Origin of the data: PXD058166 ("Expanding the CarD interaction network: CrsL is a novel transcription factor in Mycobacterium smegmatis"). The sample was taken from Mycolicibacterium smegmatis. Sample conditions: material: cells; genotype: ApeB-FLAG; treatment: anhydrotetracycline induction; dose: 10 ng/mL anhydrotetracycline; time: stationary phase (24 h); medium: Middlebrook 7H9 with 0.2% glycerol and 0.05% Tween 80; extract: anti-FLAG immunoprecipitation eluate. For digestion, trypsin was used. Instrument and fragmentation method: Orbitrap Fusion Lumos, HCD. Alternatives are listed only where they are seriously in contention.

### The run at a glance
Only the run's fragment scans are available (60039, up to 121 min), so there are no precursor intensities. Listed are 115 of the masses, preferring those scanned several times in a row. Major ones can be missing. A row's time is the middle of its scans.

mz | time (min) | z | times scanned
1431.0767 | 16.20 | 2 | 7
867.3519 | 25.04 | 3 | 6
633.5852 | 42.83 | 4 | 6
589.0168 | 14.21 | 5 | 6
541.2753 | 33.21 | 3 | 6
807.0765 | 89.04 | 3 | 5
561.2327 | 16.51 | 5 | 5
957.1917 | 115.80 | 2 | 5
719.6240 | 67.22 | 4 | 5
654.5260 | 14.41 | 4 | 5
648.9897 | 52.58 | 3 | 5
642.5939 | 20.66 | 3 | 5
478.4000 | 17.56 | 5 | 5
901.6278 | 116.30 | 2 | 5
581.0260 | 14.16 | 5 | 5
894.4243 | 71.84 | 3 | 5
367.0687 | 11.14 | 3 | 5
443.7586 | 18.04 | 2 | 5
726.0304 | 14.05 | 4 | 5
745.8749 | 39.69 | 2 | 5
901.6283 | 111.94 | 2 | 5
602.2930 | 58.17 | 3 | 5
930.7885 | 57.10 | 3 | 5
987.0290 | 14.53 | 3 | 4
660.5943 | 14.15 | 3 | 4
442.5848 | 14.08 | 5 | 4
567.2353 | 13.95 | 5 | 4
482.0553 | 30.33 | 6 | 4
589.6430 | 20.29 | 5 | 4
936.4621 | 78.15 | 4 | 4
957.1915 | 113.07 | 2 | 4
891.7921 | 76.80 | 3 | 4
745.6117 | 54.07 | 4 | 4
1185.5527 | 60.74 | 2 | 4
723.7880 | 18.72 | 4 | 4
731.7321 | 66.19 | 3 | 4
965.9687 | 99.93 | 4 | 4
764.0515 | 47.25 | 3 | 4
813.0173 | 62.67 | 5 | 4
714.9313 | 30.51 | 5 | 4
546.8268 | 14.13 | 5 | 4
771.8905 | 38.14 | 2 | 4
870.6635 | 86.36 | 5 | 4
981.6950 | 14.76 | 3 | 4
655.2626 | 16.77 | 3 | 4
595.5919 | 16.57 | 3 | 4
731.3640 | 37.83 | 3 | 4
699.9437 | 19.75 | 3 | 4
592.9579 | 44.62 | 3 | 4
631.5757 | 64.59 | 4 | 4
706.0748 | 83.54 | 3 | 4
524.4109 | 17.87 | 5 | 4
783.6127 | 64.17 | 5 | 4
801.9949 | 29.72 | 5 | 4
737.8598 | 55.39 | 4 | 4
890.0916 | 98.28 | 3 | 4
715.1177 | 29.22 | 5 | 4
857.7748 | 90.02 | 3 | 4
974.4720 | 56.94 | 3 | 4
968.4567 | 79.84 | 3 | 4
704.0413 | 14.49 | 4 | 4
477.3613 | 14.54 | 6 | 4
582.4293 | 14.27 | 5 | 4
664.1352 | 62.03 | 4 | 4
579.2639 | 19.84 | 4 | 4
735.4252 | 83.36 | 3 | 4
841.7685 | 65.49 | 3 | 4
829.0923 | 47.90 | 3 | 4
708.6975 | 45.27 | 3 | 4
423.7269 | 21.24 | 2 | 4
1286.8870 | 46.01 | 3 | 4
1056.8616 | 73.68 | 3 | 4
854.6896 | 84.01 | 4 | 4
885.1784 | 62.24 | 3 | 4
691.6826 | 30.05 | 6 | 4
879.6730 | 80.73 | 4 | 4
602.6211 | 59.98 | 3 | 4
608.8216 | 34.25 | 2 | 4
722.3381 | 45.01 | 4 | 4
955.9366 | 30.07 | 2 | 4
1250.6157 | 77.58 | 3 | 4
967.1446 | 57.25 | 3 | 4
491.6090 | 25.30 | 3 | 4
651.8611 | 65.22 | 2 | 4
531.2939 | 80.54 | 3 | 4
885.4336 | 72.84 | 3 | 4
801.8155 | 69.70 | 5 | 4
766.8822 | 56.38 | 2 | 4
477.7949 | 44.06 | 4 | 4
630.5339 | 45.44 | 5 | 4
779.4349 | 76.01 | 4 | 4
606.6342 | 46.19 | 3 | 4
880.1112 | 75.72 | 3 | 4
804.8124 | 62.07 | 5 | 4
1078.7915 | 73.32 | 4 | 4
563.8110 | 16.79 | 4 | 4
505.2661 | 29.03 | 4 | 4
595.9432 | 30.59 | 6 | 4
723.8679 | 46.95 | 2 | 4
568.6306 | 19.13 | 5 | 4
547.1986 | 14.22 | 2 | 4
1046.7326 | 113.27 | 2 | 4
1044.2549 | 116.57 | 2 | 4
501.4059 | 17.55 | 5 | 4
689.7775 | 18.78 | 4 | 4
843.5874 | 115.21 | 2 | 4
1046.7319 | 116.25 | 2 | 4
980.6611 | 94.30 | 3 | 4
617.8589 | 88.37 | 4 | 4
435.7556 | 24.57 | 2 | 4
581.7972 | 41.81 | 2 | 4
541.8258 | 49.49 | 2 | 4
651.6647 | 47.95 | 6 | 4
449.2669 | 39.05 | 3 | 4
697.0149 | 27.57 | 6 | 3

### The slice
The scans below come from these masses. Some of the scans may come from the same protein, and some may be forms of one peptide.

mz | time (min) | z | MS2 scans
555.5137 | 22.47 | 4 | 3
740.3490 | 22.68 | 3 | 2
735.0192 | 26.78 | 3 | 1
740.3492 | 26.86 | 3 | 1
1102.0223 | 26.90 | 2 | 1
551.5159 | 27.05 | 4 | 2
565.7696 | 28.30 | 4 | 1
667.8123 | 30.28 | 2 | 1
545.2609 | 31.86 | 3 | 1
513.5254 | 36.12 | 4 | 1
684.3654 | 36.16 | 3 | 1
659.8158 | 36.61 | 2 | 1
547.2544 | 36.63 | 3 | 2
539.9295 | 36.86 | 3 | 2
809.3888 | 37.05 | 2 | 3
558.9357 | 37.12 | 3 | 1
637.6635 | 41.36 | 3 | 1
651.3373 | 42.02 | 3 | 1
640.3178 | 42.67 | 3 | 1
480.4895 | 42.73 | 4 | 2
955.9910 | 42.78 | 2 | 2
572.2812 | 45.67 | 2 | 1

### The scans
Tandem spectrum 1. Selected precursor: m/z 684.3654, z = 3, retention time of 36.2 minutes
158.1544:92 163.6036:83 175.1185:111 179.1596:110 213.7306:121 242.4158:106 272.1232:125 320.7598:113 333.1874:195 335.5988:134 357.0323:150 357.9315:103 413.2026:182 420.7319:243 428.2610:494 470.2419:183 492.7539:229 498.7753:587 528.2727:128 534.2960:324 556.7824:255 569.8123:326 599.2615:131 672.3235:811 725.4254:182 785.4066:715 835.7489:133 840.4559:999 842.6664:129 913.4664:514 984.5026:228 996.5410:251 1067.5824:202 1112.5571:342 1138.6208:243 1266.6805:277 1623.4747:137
Fragment assignments: y1 175.12; y3 333.19; y4 470.24; y6 672.32; y7 785.41; y8 913.47; y9 984.50; y9(2+) 492.75; y10(2+) 528.27; y11 1112.56; y11(2+) 556.78; b4 428.26; b7 725.43; b8 840.46; b8(2+) 420.73; b10 996.54; b10(2+) 498.78; b11 1067.58; b11(2+) 534.30; b12 1138.62; b12(2+) 569.81; b13 1266.68; internal-DVG 272.12; internal-PTVD 413.20
Proposed peptides:
- RTGIPTVDVGAAQLAMHSAR	0.99
Protein: Probable M18 family aminopeptidase 2 (apeB, I7FLC6)

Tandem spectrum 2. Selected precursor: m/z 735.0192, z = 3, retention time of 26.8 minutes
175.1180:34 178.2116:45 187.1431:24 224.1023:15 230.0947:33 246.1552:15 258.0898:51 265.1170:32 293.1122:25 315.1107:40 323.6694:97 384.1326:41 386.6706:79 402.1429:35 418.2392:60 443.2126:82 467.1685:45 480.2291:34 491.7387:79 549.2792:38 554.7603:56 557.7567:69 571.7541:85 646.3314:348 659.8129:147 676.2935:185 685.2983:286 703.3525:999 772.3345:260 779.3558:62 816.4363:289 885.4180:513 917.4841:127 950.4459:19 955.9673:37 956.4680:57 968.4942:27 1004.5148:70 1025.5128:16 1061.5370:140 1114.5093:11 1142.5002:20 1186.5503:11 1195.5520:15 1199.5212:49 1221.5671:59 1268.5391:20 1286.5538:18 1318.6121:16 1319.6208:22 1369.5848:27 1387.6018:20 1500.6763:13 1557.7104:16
Fragment assignments: y1 175.12; y2 246.16; y4 418.24; y5 549.28; y6 646.33; y6(2+) 323.67; y7 703.35; y8 816.44; y9 917.48; y10 1004.51; y11 1061.54; y12 1221.57; y13 1318.61; y13(2+) 659.81; y18(2+) 955.97; b2 293.11; b6 772.33; b6(2+) 386.67; b7 885.42; b7(2+) 443.21; b8(2+) 491.74; b9 1142.50; b9(2+) 571.75; b10 1199.52; b11 1286.55; b12 1387.60; b13 1500.68; b14 1557.71; b14(2+) 779.36; b11-18 1268.54; b12-18 1369.58; b12-18(2+) 685.30; a2 265.12; a9 1114.51; internal-PC[Carbamidomethyl]-28 230.09; internal-PC[Carbamidomethyl] 258.09; internal-PC[Carbamidomethyl]G 315.11; internal-PC[Carbamidomethyl]GS 402.14; internal-HRAD 480.23; y18(2+) 13C 956.47; y13 13C 1319.62
Proposed peptides:
- YEHRADLPC[Carbamidomethyl]GSTIGPMTAAR	0.99
Protein: Probable M18 family aminopeptidase 2 (apeB, I7FLC6)

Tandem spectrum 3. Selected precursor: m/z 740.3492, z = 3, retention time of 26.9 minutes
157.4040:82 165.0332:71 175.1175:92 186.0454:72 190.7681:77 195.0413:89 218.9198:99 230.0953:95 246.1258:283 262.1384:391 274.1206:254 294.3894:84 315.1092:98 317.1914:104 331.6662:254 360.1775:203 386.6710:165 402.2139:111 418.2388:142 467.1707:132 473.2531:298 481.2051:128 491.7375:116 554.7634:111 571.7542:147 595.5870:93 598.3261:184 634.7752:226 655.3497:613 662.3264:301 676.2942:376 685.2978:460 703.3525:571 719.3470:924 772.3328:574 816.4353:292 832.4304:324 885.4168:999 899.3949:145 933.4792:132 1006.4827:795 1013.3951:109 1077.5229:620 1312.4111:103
Against scan 2, the neutral mass is about 15.99 Da heavier. Recurring here: that scan's b6, b6(2+), b7, b8(2+), b9(2+), y1 and y4. Moved by the same mass, divided by the ion's charge: scan 2's y6 to 662.33, y6(2+) to 331.67, y7 to 719.35, y8 to 832.43, y9 to 933.48.
Fragment assignments: y1 175.12; y3 317.19; y4 418.24; y6 662.33; y6(2+) 331.67; y7 719.35; y7(2+) 360.18; y8 832.43; y9 933.48; y11 1077.52; b6 772.33; b6(2+) 386.67; b7 885.42; b8(2+) 491.74; b9(2+) 571.75; y6-64 598.33; y7-64 655.35; b11-18(2+) 634.78; b12-18(2+) 685.30; internal-PC[Carbamidomethyl]G 315.11
Proposed peptides:
- YEHRADLPC[Carbamidomethyl]GSTIGPM[Oxidation]TAAR	0.99
Protein: Probable M18 family aminopeptidase 2 (apeB, I7FLC6)
Probably mixed in: C[Carbamidomethyl]LKAPILSDSSC[Carbamidomethyl]K (2+), giving b2 274.12; b3 402.21; b4 473.25; y4 481.21; y9 1006.48

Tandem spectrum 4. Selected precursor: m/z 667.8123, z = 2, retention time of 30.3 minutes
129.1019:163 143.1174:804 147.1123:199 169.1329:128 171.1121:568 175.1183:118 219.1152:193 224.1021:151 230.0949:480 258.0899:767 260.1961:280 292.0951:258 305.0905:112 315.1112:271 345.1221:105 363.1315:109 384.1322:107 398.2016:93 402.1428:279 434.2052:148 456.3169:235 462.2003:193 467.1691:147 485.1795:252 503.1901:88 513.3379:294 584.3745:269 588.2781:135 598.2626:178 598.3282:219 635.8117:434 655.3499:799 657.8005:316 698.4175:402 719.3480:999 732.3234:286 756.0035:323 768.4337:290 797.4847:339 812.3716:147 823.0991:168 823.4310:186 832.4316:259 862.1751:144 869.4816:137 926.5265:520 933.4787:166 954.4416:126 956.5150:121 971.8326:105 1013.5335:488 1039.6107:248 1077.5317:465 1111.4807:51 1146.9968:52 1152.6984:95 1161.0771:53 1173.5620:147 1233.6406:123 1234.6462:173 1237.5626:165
Relative to scan 3, this peptide measures about 884.42 Da lighter. Shared peaks include scan 3's y1, y7, y8, y9 and y11.
Fragment assignments: y1 175.12; y7 719.35; y8 832.43; y9 933.48; y11 1077.53; y12 1237.56; b2 258.09; b3 315.11; b4 402.14; b5 503.19; y6-64 598.33; y7-64 655.35; y8-64 768.43; y9-64 869.48; y10-64 956.52; y11-64 1013.53; y12-64 1173.56; b4-18 384.13; b5-18 485.18; b6-18 598.26; a2 230.09; p-64(2+) 635.81; internal-C[Carbamidomethyl]GS 305.09
Proposed peptides:
- PC[Carbamidomethyl]GSTIGPM[Oxidation]TAAR	0.95
Protein: Probable M18 family aminopeptidase 2 (apeB, I7FLC6)

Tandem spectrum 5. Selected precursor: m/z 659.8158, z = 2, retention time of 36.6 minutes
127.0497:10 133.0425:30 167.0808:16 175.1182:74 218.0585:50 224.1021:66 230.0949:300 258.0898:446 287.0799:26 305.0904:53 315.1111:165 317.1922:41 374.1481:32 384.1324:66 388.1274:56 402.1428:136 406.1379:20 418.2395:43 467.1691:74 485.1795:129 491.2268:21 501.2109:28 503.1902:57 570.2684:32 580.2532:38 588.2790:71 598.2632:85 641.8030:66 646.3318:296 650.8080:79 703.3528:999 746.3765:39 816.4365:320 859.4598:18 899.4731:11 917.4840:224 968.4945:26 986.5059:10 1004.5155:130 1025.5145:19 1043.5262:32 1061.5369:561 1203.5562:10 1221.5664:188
Relative to scan 4, this peptide measures about 15.99 Da lighter. Recurring here: scan 4's b2, b3, b4, b5 and y1. Shifted by that mass: scan 4's y7 to 703.35, y8 to 816.44, y9 to 917.48, y11 to 1061.54, y12 to 1221.57.
Fragment assignments: y1 175.12; y3 317.19; y4 418.24; y6 646.33; y7 703.35; y8 816.44; y9 917.48; y10 1004.52; y11 1061.54; y12 1221.57; b2 258.09; b3 315.11; b4 402.14; b5 503.19; y9-18 899.47; y10-18 986.51; y11-18 1043.53; y12-18 1203.56; b4-18 384.13; b5-18 485.18; b6-18 598.26; a2 230.09; a4 374.15; p-18(2+) 650.81; internal-C[Carbamidomethyl]G 218.06; internal-C[Carbamidomethyl]GS-18 287.08; internal-C[Carbamidomethyl]GS 305.09; internal-C[Carbamidomethyl]GST 406.14; immonium C(cam) 133.04
Proposed peptides:
- PC[Carbamidomethyl]GSTIGPMTAAR	0.99
Protein: Probable M18 family aminopeptidase 2 (apeB, I7FLC6)

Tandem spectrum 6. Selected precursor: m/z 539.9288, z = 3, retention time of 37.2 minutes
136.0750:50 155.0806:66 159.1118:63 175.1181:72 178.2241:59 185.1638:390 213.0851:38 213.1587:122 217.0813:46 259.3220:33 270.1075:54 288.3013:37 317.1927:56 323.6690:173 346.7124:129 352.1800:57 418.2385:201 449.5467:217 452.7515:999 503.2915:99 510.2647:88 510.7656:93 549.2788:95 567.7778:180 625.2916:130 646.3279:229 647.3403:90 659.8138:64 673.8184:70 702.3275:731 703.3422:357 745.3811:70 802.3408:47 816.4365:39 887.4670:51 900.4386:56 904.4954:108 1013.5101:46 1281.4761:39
Relative to scan 5, this peptide measures about 299.15 Da heavier. Shared peaks include scan 5's y1, y3, y4, y6 and y8. Shifted by that mass: that scan's b5 to 802.34 (b8 here).
Fragment assignments: y1 175.12; y3 317.19; y4 418.24; y5 549.28; y6 646.33; y6(2+) 323.67; y7(2+) 352.18; y8 816.44; y13(2+) 659.81; b8 802.34
Proposed peptides:
- ADLPC[Carbamidomethyl]GSTIGPMTAAR	0.99
Protein: Probable M18 family aminopeptidase 2 (apeB, I7FLC6)

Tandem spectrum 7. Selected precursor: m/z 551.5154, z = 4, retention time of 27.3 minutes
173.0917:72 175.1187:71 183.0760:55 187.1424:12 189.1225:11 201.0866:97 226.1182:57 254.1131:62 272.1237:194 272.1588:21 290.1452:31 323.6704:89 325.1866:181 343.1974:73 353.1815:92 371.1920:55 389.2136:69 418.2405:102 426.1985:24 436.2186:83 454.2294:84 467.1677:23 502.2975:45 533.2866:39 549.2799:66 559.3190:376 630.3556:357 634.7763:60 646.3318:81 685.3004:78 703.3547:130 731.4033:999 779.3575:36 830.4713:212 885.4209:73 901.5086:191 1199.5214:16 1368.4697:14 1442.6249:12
Same neutral mass as scan 2, in a different charge state. Shared peaks include scan 2's b10, b14(2+), y1, y4, y5, y6, y6(2+) and y7.
Fragment assignments: y1 175.12; y4 418.24; y5 549.28; y6 646.33; y6(2+) 323.67; y7 703.35; b7 885.42; b10 1199.52; b14(2+) 779.36; b11-18(2+) 634.78; b12-18(2+) 685.30
Proposed peptides:
- YEHRADLPC[Carbamidomethyl]GSTIGPMTAAR	0.90
Protein: Probable M18 family aminopeptidase 2 (apeB, I7FLC6)
Probably mixed in: EAAVTAGLVDR (2+), giving b2 201.09; b3 272.12; y2 290.15; b4 371.19; y3 389.21; y4 502.30; y5 559.32; y6 630.36; y7 731.40; y8 830.47; y9 901.51

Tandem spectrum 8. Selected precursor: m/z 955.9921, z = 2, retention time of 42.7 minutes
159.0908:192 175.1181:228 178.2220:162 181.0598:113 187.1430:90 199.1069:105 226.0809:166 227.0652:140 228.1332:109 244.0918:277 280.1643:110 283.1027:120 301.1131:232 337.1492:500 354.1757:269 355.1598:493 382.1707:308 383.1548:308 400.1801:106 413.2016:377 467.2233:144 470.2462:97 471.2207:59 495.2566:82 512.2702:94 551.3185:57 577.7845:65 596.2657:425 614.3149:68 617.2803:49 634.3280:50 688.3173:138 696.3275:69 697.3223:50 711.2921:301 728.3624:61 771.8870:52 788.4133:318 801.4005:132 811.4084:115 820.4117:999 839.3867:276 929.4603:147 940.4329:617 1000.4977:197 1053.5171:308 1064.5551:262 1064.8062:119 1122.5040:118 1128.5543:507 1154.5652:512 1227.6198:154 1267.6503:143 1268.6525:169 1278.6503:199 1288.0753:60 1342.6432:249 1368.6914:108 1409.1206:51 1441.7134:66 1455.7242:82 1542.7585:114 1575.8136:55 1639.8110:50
Fragment assignments: y1 175.12; y4 470.25; y5 617.28; y6 688.32; y7 801.40; y8 929.46; y9 1000.50; y11 1128.55; y12 1227.62; y12(2+) 614.31; y13 1342.64; y15 1542.76; y15(2+) 771.89; y16 1639.81; y16(2+) 820.41; y10-18 1053.52; y11-64 1064.56; y13-64 1278.65; y16-64 1575.81; y16-64(2+) 788.41; y16-18(2+) 811.41; b6-18 551.32; internal-VGA 228.13; internal-PTVD 413.20; internal-PTVDV 512.27
Proposed peptides:
- TGIPTVDVGAAQLAM[Oxidation]HSAR	0.99
Protein: Probable M18 family aminopeptidase 2 (apeB, I7FLC6)

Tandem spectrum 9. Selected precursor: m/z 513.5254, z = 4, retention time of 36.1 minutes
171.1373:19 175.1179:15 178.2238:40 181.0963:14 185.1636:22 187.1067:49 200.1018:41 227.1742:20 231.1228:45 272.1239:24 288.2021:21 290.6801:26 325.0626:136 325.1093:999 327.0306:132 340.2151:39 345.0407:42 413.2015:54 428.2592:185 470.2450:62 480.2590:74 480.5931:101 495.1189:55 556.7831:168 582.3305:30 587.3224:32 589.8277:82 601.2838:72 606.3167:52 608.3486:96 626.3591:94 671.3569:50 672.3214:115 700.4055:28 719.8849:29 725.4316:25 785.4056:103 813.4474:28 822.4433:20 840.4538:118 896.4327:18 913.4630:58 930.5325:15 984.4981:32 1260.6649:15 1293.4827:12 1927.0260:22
The same neutral mass as scan 1, in a different charge state and at about the same time. Shared peaks include that scan's b8, y1, y4, y6, y7, y8, y9 and y11(2+).
Fragment assignments: y1 175.12; y4 470.25; y5 601.28; y6 672.32; y7 785.41; y8 913.46; y9 984.50; y11(2+) 556.78; y12(2+) 606.32; b4 428.26; b6 626.36; b7 725.43; b8 840.45; y8-17 896.43; b6-18 608.35; b8-18 822.44; internal-GAA 200.10; internal-DVG 272.12; internal-PTVD 413.20
Proposed peptides:
- RTGIPTVDVGAAQLAMHSAR	0.99
Protein: Probable M18 family aminopeptidase 2 (apeB, I7FLC6)

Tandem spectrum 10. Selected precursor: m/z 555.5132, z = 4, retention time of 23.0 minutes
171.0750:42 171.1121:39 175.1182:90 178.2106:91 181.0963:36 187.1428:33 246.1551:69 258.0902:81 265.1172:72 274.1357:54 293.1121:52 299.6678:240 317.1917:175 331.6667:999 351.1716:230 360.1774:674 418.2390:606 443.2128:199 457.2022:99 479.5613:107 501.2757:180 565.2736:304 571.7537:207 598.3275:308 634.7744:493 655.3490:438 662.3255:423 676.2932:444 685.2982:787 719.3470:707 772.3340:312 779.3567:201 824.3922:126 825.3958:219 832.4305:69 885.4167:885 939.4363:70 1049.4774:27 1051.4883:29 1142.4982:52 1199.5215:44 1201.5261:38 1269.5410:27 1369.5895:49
The same neutral mass as scan 3, at another charge, but 4 min earlier. Shared peaks include that scan's y1, y3, y4, y6, y6(2+), y7, y7(2+) and y8.
Fragment assignments: y1 175.12; y2 246.16; y3 317.19; y4 418.24; y5 565.27; y6 662.33; y6(2+) 331.67; y7 719.35; y7(2+) 360.18; y8 832.43; b2 293.11; b6 772.33; b7 885.42; b7(2+) 443.21; b9 1142.50; b9(2+) 571.75; b10 1199.52; b14(2+) 779.36; y5-64 501.28; y5-18(2+) 274.14; y6-64 598.33; y6-64(2+) 299.67; y7-64 655.35; y7-18(2+) 351.17; b11-18(2+) 634.77; b12-18 1369.59; b12-18(2+) 685.30; a2 265.12; internal-IG 171.11; internal-PC[Carbamidomethyl] 258.09
Proposed peptides:
- YEHRADLPC[Carbamidomethyl]GSTIGPM[Oxidation]TAAR	0.99
Protein: Probable M18 family aminopeptidase 2 (apeB, I7FLC6)

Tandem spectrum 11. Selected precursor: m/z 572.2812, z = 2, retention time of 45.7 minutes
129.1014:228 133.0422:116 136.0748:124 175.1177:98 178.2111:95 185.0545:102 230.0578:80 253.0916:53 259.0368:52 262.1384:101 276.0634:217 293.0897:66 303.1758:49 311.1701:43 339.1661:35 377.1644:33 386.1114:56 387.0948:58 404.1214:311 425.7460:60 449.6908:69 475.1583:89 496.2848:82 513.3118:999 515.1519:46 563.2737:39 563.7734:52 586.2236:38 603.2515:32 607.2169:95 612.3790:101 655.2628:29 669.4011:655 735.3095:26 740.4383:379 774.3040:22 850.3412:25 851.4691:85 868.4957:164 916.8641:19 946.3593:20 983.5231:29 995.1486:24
Fragment assignments: y1 175.12; y2 303.18; y4 513.31; y5 612.38; y6 669.40; y7 740.44; y8 868.50; y9 983.52; b2 276.06; b3 404.12; b4 475.16; y4-17 496.28; y8-17 851.47; b3-18 386.11; b3-17 387.09; b5-17 515.15; a1 133.04; p-18(2+) 563.27; p-18(2+) 13C 563.77
Proposed peptides:
- C[Carbamidomethyl]DQAGVPLQR	0.99
Protein: Probable M18 family aminopeptidase 2 (apeB, I7FLC6)

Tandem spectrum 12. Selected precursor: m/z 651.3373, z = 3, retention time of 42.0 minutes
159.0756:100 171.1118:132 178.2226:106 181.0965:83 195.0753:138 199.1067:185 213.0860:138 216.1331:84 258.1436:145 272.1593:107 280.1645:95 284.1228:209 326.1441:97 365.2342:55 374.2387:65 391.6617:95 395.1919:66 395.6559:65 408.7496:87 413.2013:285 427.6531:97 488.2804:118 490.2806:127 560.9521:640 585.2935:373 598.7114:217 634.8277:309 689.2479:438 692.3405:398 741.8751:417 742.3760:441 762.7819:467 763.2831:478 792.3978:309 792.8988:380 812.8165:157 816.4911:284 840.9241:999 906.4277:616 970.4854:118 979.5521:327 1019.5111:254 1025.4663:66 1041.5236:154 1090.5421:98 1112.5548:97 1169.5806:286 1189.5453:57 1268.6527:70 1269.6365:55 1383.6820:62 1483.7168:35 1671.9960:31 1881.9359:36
Fragment assignments: y8 970.49; y9 1041.52; y10 1112.55; y11 1169.58; y11(2+) 585.29; y12 1268.65; y12(2+) 634.83; y13 1383.68; y13(2+) 692.34; y14(2+) 741.88; y15(2+) 792.40; y16(2+) 840.92; y16(3+) 560.95; b2 159.08; b3 272.16; y7-17(2+) 413.20; y14(2+) 13C 742.38; y15(2+) 13C 792.90
Proposed peptides:
- TGIPTVDVGAAQLAMH[Carbamidomethyl]SAR	0.45
- TGIPTVDVGAAQLAM[Carbamidomethyl]HSAR	0.25
Same sequence; the site is what is uncertain.
Protein: Probable M18 family aminopeptidase 2 (apeB, I7FLC6), if the peptide is right

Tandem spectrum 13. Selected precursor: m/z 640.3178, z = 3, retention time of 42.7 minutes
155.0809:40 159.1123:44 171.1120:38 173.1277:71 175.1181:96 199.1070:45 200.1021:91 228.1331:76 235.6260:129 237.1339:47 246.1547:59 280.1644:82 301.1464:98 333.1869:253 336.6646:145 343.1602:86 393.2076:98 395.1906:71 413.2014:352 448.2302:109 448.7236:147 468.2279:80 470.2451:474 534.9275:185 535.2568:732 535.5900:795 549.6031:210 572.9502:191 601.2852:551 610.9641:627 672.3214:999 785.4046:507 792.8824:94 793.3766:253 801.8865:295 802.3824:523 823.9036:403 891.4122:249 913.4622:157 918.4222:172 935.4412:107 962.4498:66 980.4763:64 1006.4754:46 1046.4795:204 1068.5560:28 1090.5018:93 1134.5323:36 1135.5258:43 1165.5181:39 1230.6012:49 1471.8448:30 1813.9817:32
Compared with scan 9, the neutral mass is about 132.14 Da lighter. Shared peaks include scan 9's y1, y4, y5, y6, y7 and y8.
Fragment assignments: y1 175.12; y2 246.15; y3 333.19; y4 470.25; y4(2+) 235.63; y5 601.29; y5(2+) 301.15; y6 672.32; y6(2+) 336.66; y7 785.40; y7(2+) 393.21; y8 913.46; b10 935.44; b11 1006.48; b12 1134.53; y8-18(2+) 448.23; y8-17(2+) 448.72; internal-GAA 200.10; internal-VGA 228.13; b12 13C 1135.53
Proposed peptides:
- TGIPTVDVGAAQLAMHSAR and an aluminium ion in place of three protons (+23.958 Da), position not fixed by the fragments	0.90
Protein: Probable M18 family aminopeptidase 2 (apeB, I7FLC6)

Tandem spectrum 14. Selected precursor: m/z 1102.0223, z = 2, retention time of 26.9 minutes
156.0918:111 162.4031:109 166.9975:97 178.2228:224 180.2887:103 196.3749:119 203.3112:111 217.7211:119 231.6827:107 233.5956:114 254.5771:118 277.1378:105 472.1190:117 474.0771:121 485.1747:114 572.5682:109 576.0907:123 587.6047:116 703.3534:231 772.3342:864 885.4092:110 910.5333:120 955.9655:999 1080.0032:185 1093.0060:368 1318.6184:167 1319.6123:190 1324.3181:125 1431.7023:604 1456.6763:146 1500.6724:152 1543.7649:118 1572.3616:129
The same neutral mass as scan 2, at another charge and at about the same time. Recurring here: that scan's b6, b7, b13, y7, y13 and y18(2+).
Fragment assignments: y7 703.35; y13 1318.62; y14 1431.70; y18(2+) 955.97; b6 772.33; b7 885.41; b13 1500.67; p-18(2+) 1093.01; y13 13C 1319.61
Proposed peptides:
- YEHRADLPC[Carbamidomethyl]GSTIGPMTAAR	0.60
Protein: Probable M18 family aminopeptidase 2 (apeB, I7FLC6), if the peptide is right

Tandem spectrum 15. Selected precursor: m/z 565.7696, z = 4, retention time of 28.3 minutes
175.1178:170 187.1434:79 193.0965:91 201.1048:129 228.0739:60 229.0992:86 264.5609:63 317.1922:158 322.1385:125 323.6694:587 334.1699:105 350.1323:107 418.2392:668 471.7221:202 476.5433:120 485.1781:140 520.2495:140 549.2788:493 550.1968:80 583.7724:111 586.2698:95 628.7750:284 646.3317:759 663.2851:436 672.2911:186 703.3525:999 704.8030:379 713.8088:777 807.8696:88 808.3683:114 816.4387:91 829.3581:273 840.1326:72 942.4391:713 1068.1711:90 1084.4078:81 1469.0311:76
Compared with scan 2, the neutral mass is about 57.01 Da heavier. Recurring here: scan 2's y1, y4, y5, y6, y6(2+), y7 and y8. Shifted by that mass, divided by the ion's charge: that scan's b2 to 350.13, b6 to 829.36, b7 to 942.44, b7(2+) to 471.72, b8(2+) to 520.25.
Fragment assignments: y1 175.12; y3 317.19; y4 418.24; y5 549.28; y6 646.33; y6(2+) 323.67; y7 703.35; y8 816.44; b2 350.13; b6 829.36; b7 942.44; b7(2+) 471.72; b8(2+) 520.25; b10(2+) 628.78; b11(2+) 672.29; b14(2+) 807.87; b11-18(2+) 663.29; b12-18(2+) 713.81; a1 193.10; a2 322.14; internal-PM-28 201.10; internal-PM 229.10; b14(2+) 13C 808.37
Proposed peptides:
- [Carbamidomethyl]-YEHRADLPC[Carbamidomethyl]GSTIGPMTAAR	0.60
- YEH[Carbamidomethyl]RADLPC[Carbamidomethyl]GSTIGPMTAAR	0.10
Same sequence; the site is what is uncertain.
Protein: Probable M18 family aminopeptidase 2 (apeB, I7FLC6), if the peptide is right

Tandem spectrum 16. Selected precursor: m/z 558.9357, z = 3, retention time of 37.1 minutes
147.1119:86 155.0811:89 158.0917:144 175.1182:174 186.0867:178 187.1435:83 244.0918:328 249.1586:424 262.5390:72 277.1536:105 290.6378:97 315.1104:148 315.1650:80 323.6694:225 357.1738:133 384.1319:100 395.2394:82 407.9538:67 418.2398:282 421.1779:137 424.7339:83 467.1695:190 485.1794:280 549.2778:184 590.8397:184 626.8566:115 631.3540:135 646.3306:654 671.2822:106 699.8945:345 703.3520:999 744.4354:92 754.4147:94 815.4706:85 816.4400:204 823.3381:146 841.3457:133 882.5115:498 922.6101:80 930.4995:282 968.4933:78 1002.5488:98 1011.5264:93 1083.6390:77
Against scan 6, the neutral mass is about 57.02 Da heavier. Shared peaks include scan 6's y1, y4, y5, y6, y6(2+) and y8.
Fragment assignments: y1 175.12; y4 418.24; y5 549.28; y6 646.33; y6(2+) 323.67; y7 703.35; y8 816.44; b2 244.09; b3 357.17; b6 671.28; y1-17 158.09; b8-18 841.35; internal-GP 155.08; internal-PC[Carbamidomethyl]G 315.11
Proposed peptides:
- [Carbamidomethyl]-ADLPC[Carbamidomethyl]GSTIGPMTAAR	0.70
Protein: Probable M18 family aminopeptidase 2 (apeB, I7FLC6), if the peptide is right

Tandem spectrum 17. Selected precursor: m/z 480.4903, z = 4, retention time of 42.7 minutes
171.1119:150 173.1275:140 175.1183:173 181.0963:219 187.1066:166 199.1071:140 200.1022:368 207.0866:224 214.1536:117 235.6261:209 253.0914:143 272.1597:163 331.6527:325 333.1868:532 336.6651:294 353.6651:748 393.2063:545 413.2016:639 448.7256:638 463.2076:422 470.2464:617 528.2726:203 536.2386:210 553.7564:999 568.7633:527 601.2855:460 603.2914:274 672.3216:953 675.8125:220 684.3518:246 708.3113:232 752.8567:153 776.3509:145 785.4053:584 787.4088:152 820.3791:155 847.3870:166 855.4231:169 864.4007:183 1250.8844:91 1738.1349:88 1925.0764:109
Same neutral mass as scan 13, in a different charge state and at about the same time. Shared peaks include scan 13's y3, y4, y4(2+), y5, y6, y6(2+), y7 and y7(2+).
Fragment assignments: y1 175.12; y3 333.19; y4 470.25; y4(2+) 235.63; y5 601.29; y6 672.32; y6(2+) 336.67; y7 785.41; y7(2+) 393.21; y10(2+) 528.27; y13(2+) 675.81; b3 272.16; b7 708.31; b9 864.40; y8-17(2+) 448.73; internal-GI 171.11; internal-PT-18 181.10; internal-PT 199.11; internal-AQ 200.10
Proposed peptides:
- TGIPTVDVGAAQLAMHSAR and an aluminium ion in place of three protons (+23.958 Da), position not fixed by the fragments	0.90
Protein: Probable M18 family aminopeptidase 2 (apeB, I7FLC6)

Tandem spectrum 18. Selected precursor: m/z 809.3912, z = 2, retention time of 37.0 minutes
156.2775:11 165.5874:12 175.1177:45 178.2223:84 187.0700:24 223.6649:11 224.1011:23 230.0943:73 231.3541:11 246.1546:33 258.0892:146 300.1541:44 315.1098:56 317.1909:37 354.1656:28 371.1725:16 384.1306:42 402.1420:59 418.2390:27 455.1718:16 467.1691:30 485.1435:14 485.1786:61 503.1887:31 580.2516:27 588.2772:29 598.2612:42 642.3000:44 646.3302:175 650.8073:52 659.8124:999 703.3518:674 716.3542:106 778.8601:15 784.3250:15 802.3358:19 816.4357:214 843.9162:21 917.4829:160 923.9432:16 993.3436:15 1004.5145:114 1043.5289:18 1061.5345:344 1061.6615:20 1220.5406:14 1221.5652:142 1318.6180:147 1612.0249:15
The same neutral mass as scan 6, in a different charge state and at about the same time. Shared peaks include scan 6's b8, y1, y3, y4, y6, y8 and y13(2+).
Fragment assignments: y1 175.12; y2 246.15; y3 317.19; y4 418.24; y6 646.33; y7 703.35; y8 816.44; y9 917.48; y10 1004.51; y11 1061.53; y12 1221.57; y13 1318.62; y13(2+) 659.81; y14(2+) 716.35; b2 187.07; b3 300.15; b8 802.34; y11-18 1043.53; y13-18(2+) 650.81; b8-18 784.33; internal-PC[Carbamidomethyl]-28 230.09; internal-PC[Carbamidomethyl] 258.09; internal-PC[Carbamidomethyl]G 315.11; internal-LPC[Carbamidomethyl] 371.17; internal-PC[Carbamidomethyl]GS 402.14; internal-PC[Carbamidomethyl]GST 503.19
Proposed peptides:
- ADLPC[Carbamidomethyl]GSTIGPMTAAR	0.99
Protein: Probable M18 family aminopeptidase 2 (apeB, I7FLC6)

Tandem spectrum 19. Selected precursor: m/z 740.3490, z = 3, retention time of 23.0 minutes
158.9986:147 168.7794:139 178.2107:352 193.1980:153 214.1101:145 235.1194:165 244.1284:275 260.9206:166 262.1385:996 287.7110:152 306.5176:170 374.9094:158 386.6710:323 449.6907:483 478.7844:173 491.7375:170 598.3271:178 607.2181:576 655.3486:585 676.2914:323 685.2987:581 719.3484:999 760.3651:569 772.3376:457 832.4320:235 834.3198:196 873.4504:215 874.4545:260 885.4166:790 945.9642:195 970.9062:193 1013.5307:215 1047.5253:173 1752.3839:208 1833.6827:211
Same precursor as scan 3, but 4 min earlier. The peaks in common include scan 3's b6, b6(2+), b7, b8(2+), y7 and y8.
Fragment assignments: y7 719.35; y8 832.43; b6 772.34; b6(2+) 386.67; b7 885.42; b8(2+) 491.74; y6-64 598.33; y7-64 655.35; y11-64 1013.53; b12-18(2+) 685.30; internal-TAA 244.13
Proposed peptides:
- YEHRADLPC[Carbamidomethyl]GSTIGPM[Oxidation]TAAR	0.90
Protein: Probable M18 family aminopeptidase 2 (apeB, I7FLC6)

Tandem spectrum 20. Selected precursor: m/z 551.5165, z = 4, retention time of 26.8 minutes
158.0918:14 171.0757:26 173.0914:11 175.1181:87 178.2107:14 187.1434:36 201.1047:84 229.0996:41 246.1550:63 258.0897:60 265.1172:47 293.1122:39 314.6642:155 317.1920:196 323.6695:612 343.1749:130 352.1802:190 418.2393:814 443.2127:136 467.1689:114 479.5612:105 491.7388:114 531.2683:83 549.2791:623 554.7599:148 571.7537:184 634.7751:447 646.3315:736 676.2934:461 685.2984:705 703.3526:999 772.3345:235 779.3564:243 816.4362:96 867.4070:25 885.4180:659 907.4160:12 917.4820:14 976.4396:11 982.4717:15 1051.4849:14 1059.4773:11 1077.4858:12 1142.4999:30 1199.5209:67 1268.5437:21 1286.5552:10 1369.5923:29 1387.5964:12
Same neutral mass as scan 2, at another charge and at about the same time. Recurring here: scan 2's y2, y4, y5, y6, y6(2+), y7, y8 and y9.
Fragment assignments: y1 175.12; y2 246.16; y3 317.19; y4 418.24; y5 549.28; y6 646.33; y6(2+) 323.67; y7 703.35; y7(2+) 352.18; y8 816.44; y9 917.48; y11(2+) 531.27; b2 293.11; b6 772.33; b7 885.42; b7(2+) 443.21; b8 982.47; b8(2+) 491.74; b9 1142.50; b9(2+) 571.75; b10 1199.52; b11 1286.56; b12 1387.60; b14(2+) 779.36; y1-17 158.09; y6-18(2+) 314.66; y7-18(2+) 343.17; b7-18 867.41; b11-18 1268.54; b11-18(2+) 634.78; b12-18 1369.59; b12-18(2+) 685.30; a2 265.12; internal-TA 173.09; internal-PM-28 201.10; internal-PM 229.10; internal-PC[Carbamidomethyl] 258.09
Proposed peptides:
- YEHRADLPC[Carbamidomethyl]GSTIGPMTAAR	0.99
Protein: Probable M18 family aminopeptidase 2 (apeB, I7FLC6)

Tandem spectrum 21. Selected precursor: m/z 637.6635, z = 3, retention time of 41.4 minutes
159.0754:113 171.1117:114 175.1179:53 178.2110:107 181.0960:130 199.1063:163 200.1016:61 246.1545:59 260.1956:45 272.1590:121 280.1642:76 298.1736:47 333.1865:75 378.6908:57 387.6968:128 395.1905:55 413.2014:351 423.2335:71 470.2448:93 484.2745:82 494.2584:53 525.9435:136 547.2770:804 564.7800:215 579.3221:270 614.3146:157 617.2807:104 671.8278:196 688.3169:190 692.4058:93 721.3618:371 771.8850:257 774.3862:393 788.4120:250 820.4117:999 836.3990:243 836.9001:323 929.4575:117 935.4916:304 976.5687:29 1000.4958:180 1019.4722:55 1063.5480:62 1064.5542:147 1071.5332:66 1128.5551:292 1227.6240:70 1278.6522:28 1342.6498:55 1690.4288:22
The same neutral mass as scan 8, at another charge. The peaks in common include scan 8's y8, y9, y11, y12, y12(2+), y13, y15(2+) and y16(2+).
Fragment assignments: y1 175.12; y2 246.15; y3 333.19; y4 470.24; y5 617.28; y6 688.32; y8 929.46; y9 1000.50; y10 1071.53; y11 1128.56; y11(2+) 564.78; y12 1227.62; y12(2+) 614.31; y13 1342.65; y13(2+) 671.83; y14(2+) 721.36; y15(2+) 771.89; y16(2+) 820.41; y16(3+) 547.28; b2 159.08; b3 272.16; y11-64 1064.55; y13-64 1278.65; y16-64(2+) 788.41; internal-GI 171.11; internal-PT-18 181.10; internal-PT 199.11; internal-AQ 200.10; internal-PTV-18 280.16; internal-PTV 298.17; internal-PTVD 413.20
Proposed peptides:
- TGIPTVDVGAAQLAM[Oxidation]HSAR	0.99
Protein: Probable M18 family aminopeptidase 2 (apeB, I7FLC6)
Probably mixed in: IHNTLVGIQGGEIAAVYR (3+), giving b5 579.32; y6 692.41; y9 935.49; y10 1063.55

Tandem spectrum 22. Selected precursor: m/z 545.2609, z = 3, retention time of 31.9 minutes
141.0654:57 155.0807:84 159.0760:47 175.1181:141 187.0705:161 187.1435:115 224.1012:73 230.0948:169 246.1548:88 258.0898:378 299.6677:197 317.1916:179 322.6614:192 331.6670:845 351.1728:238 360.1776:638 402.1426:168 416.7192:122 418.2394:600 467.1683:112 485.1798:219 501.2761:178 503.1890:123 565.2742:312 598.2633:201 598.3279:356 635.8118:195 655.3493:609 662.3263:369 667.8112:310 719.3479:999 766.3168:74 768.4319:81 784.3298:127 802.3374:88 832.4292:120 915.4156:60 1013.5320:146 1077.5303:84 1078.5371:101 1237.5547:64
Compared with scan 18, this peptide measures about 15.99 Da heavier. Recurring here: scan 18's b2, b8, y1, y2, y3 and y4. Moved by the same mass: that scan's y6 to 662.33, y7 to 719.35, y8 to 832.43, y11 to 1077.53, y12 to 1237.55.
Fragment assignments: y1 175.12; y2 246.15; y3 317.19; y4 418.24; y5 565.27; y6 662.33; y6(2+) 331.67; y7 719.35; y7(2+) 360.18; y8 832.43; y8(2+) 416.72; y11 1077.53; y12 1237.55; y13(2+) 667.81; b2 187.07; b8 802.34; b9 915.42; y5-64 501.28; y6-64 598.33; y6-64(2+) 299.67; y6-18(2+) 322.66; y7-64 655.35; y7-18(2+) 351.17; y8-64 768.43; y11-64 1013.53; y13-64(2+) 635.81; b8-18 784.33; a2 159.08; internal-GP 155.08; internal-PC[Carbamidomethyl]-28 230.09; internal-PC[Carbamidomethyl] 258.09; internal-PC[Carbamidomethyl]GS 402.14; internal-PC[Carbamidomethyl]GST 503.19; y11 13C 1078.54
Proposed peptides:
- ADLPC[Carbamidomethyl]GSTIGPM[Oxidation]TAAR	0.99
Protein: Probable M18 family aminopeptidase 2 (apeB, I7FLC6)

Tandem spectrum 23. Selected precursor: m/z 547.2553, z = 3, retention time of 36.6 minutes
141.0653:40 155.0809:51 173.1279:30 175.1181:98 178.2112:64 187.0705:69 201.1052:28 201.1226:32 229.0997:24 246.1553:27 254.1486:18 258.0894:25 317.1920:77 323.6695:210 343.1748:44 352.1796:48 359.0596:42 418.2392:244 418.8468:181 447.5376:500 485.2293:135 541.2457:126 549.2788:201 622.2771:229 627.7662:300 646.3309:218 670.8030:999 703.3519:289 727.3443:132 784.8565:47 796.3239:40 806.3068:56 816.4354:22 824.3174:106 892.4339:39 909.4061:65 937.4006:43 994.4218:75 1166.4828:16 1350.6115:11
Fragment assignments: -
Proposed peptides: none found

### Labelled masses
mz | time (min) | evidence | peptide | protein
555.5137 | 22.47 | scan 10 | YEHRADLPC[Carbamidomethyl]GSTIGPM[Oxidation]TAAR | apeB
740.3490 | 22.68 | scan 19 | YEHRADLPC[Carbamidomethyl]GSTIGPM[Oxidation]TAAR | apeB
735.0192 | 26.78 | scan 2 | YEHRADLPC[Carbamidomethyl]GSTIGPMTAAR | apeB
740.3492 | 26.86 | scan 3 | YEHRADLPC[Carbamidomethyl]GSTIGPM[Oxidation]TAAR | apeB
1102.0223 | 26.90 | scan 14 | YEHRADLPC[Carbamidomethyl]GSTIGPMTAAR (uncertain) | apeB, if the peptide is right
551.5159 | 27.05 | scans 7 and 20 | YEHRADLPC[Carbamidomethyl]GSTIGPMTAAR | apeB
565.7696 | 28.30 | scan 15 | [Carbamidomethyl]-YEHRADLPC[Carbamidomethyl]GSTIGPMTAAR (uncertain) | apeB, if the peptide is right
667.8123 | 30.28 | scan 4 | PC[Carbamidomethyl]GSTIGPM[Oxidation]TAAR | apeB
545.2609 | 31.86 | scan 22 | ADLPC[Carbamidomethyl]GSTIGPM[Oxidation]TAAR | apeB
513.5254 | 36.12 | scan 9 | RTGIPTVDVGAAQLAMHSAR | apeB
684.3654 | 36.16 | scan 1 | RTGIPTVDVGAAQLAMHSAR | apeB
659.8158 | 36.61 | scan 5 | PC[Carbamidomethyl]GSTIGPMTAAR | apeB
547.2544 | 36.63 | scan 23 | unknown | -
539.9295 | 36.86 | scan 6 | ADLPC[Carbamidomethyl]GSTIGPMTAAR | apeB
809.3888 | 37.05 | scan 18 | ADLPC[Carbamidomethyl]GSTIGPMTAAR | apeB
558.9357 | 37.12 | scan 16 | [Carbamidomethyl]-ADLPC[Carbamidomethyl]GSTIGPMTAAR (uncertain) | apeB, if the peptide is right
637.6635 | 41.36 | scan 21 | TGIPTVDVGAAQLAM[Oxidation]HSAR | apeB
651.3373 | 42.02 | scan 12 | TGIPTVDVGAAQLAMH[Carbamidomethyl]SAR (only a guess) | apeB, if the peptide is right
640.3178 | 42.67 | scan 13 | TGIPTVDVGAAQLAMHSAR with an aluminium ion in place of three protons (+23.958 Da) (unlocalised) | apeB
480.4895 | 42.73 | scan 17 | TGIPTVDVGAAQLAMHSAR + an aluminium ion in place of three protons (+23.958 Da) (site open) | apeB
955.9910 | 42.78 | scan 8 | TGIPTVDVGAAQLAM[Oxidation]HSAR | apeB
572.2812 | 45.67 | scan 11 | C[Carbamidomethyl]DQAGVPLQR | apeB

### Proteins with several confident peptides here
- Scans 1, 2, 3, 4, 5, 6, 7, 8, 9, 10, 11, 13, 17, 18, 19, 20, 21 and 22: 6 peptides of Probable M18 family aminopeptidase 2 (apeB, I7FLC6). These scans cover residues 351-399 of its 421 residues. Scans 12, 14, 15 and 16 may belong here too.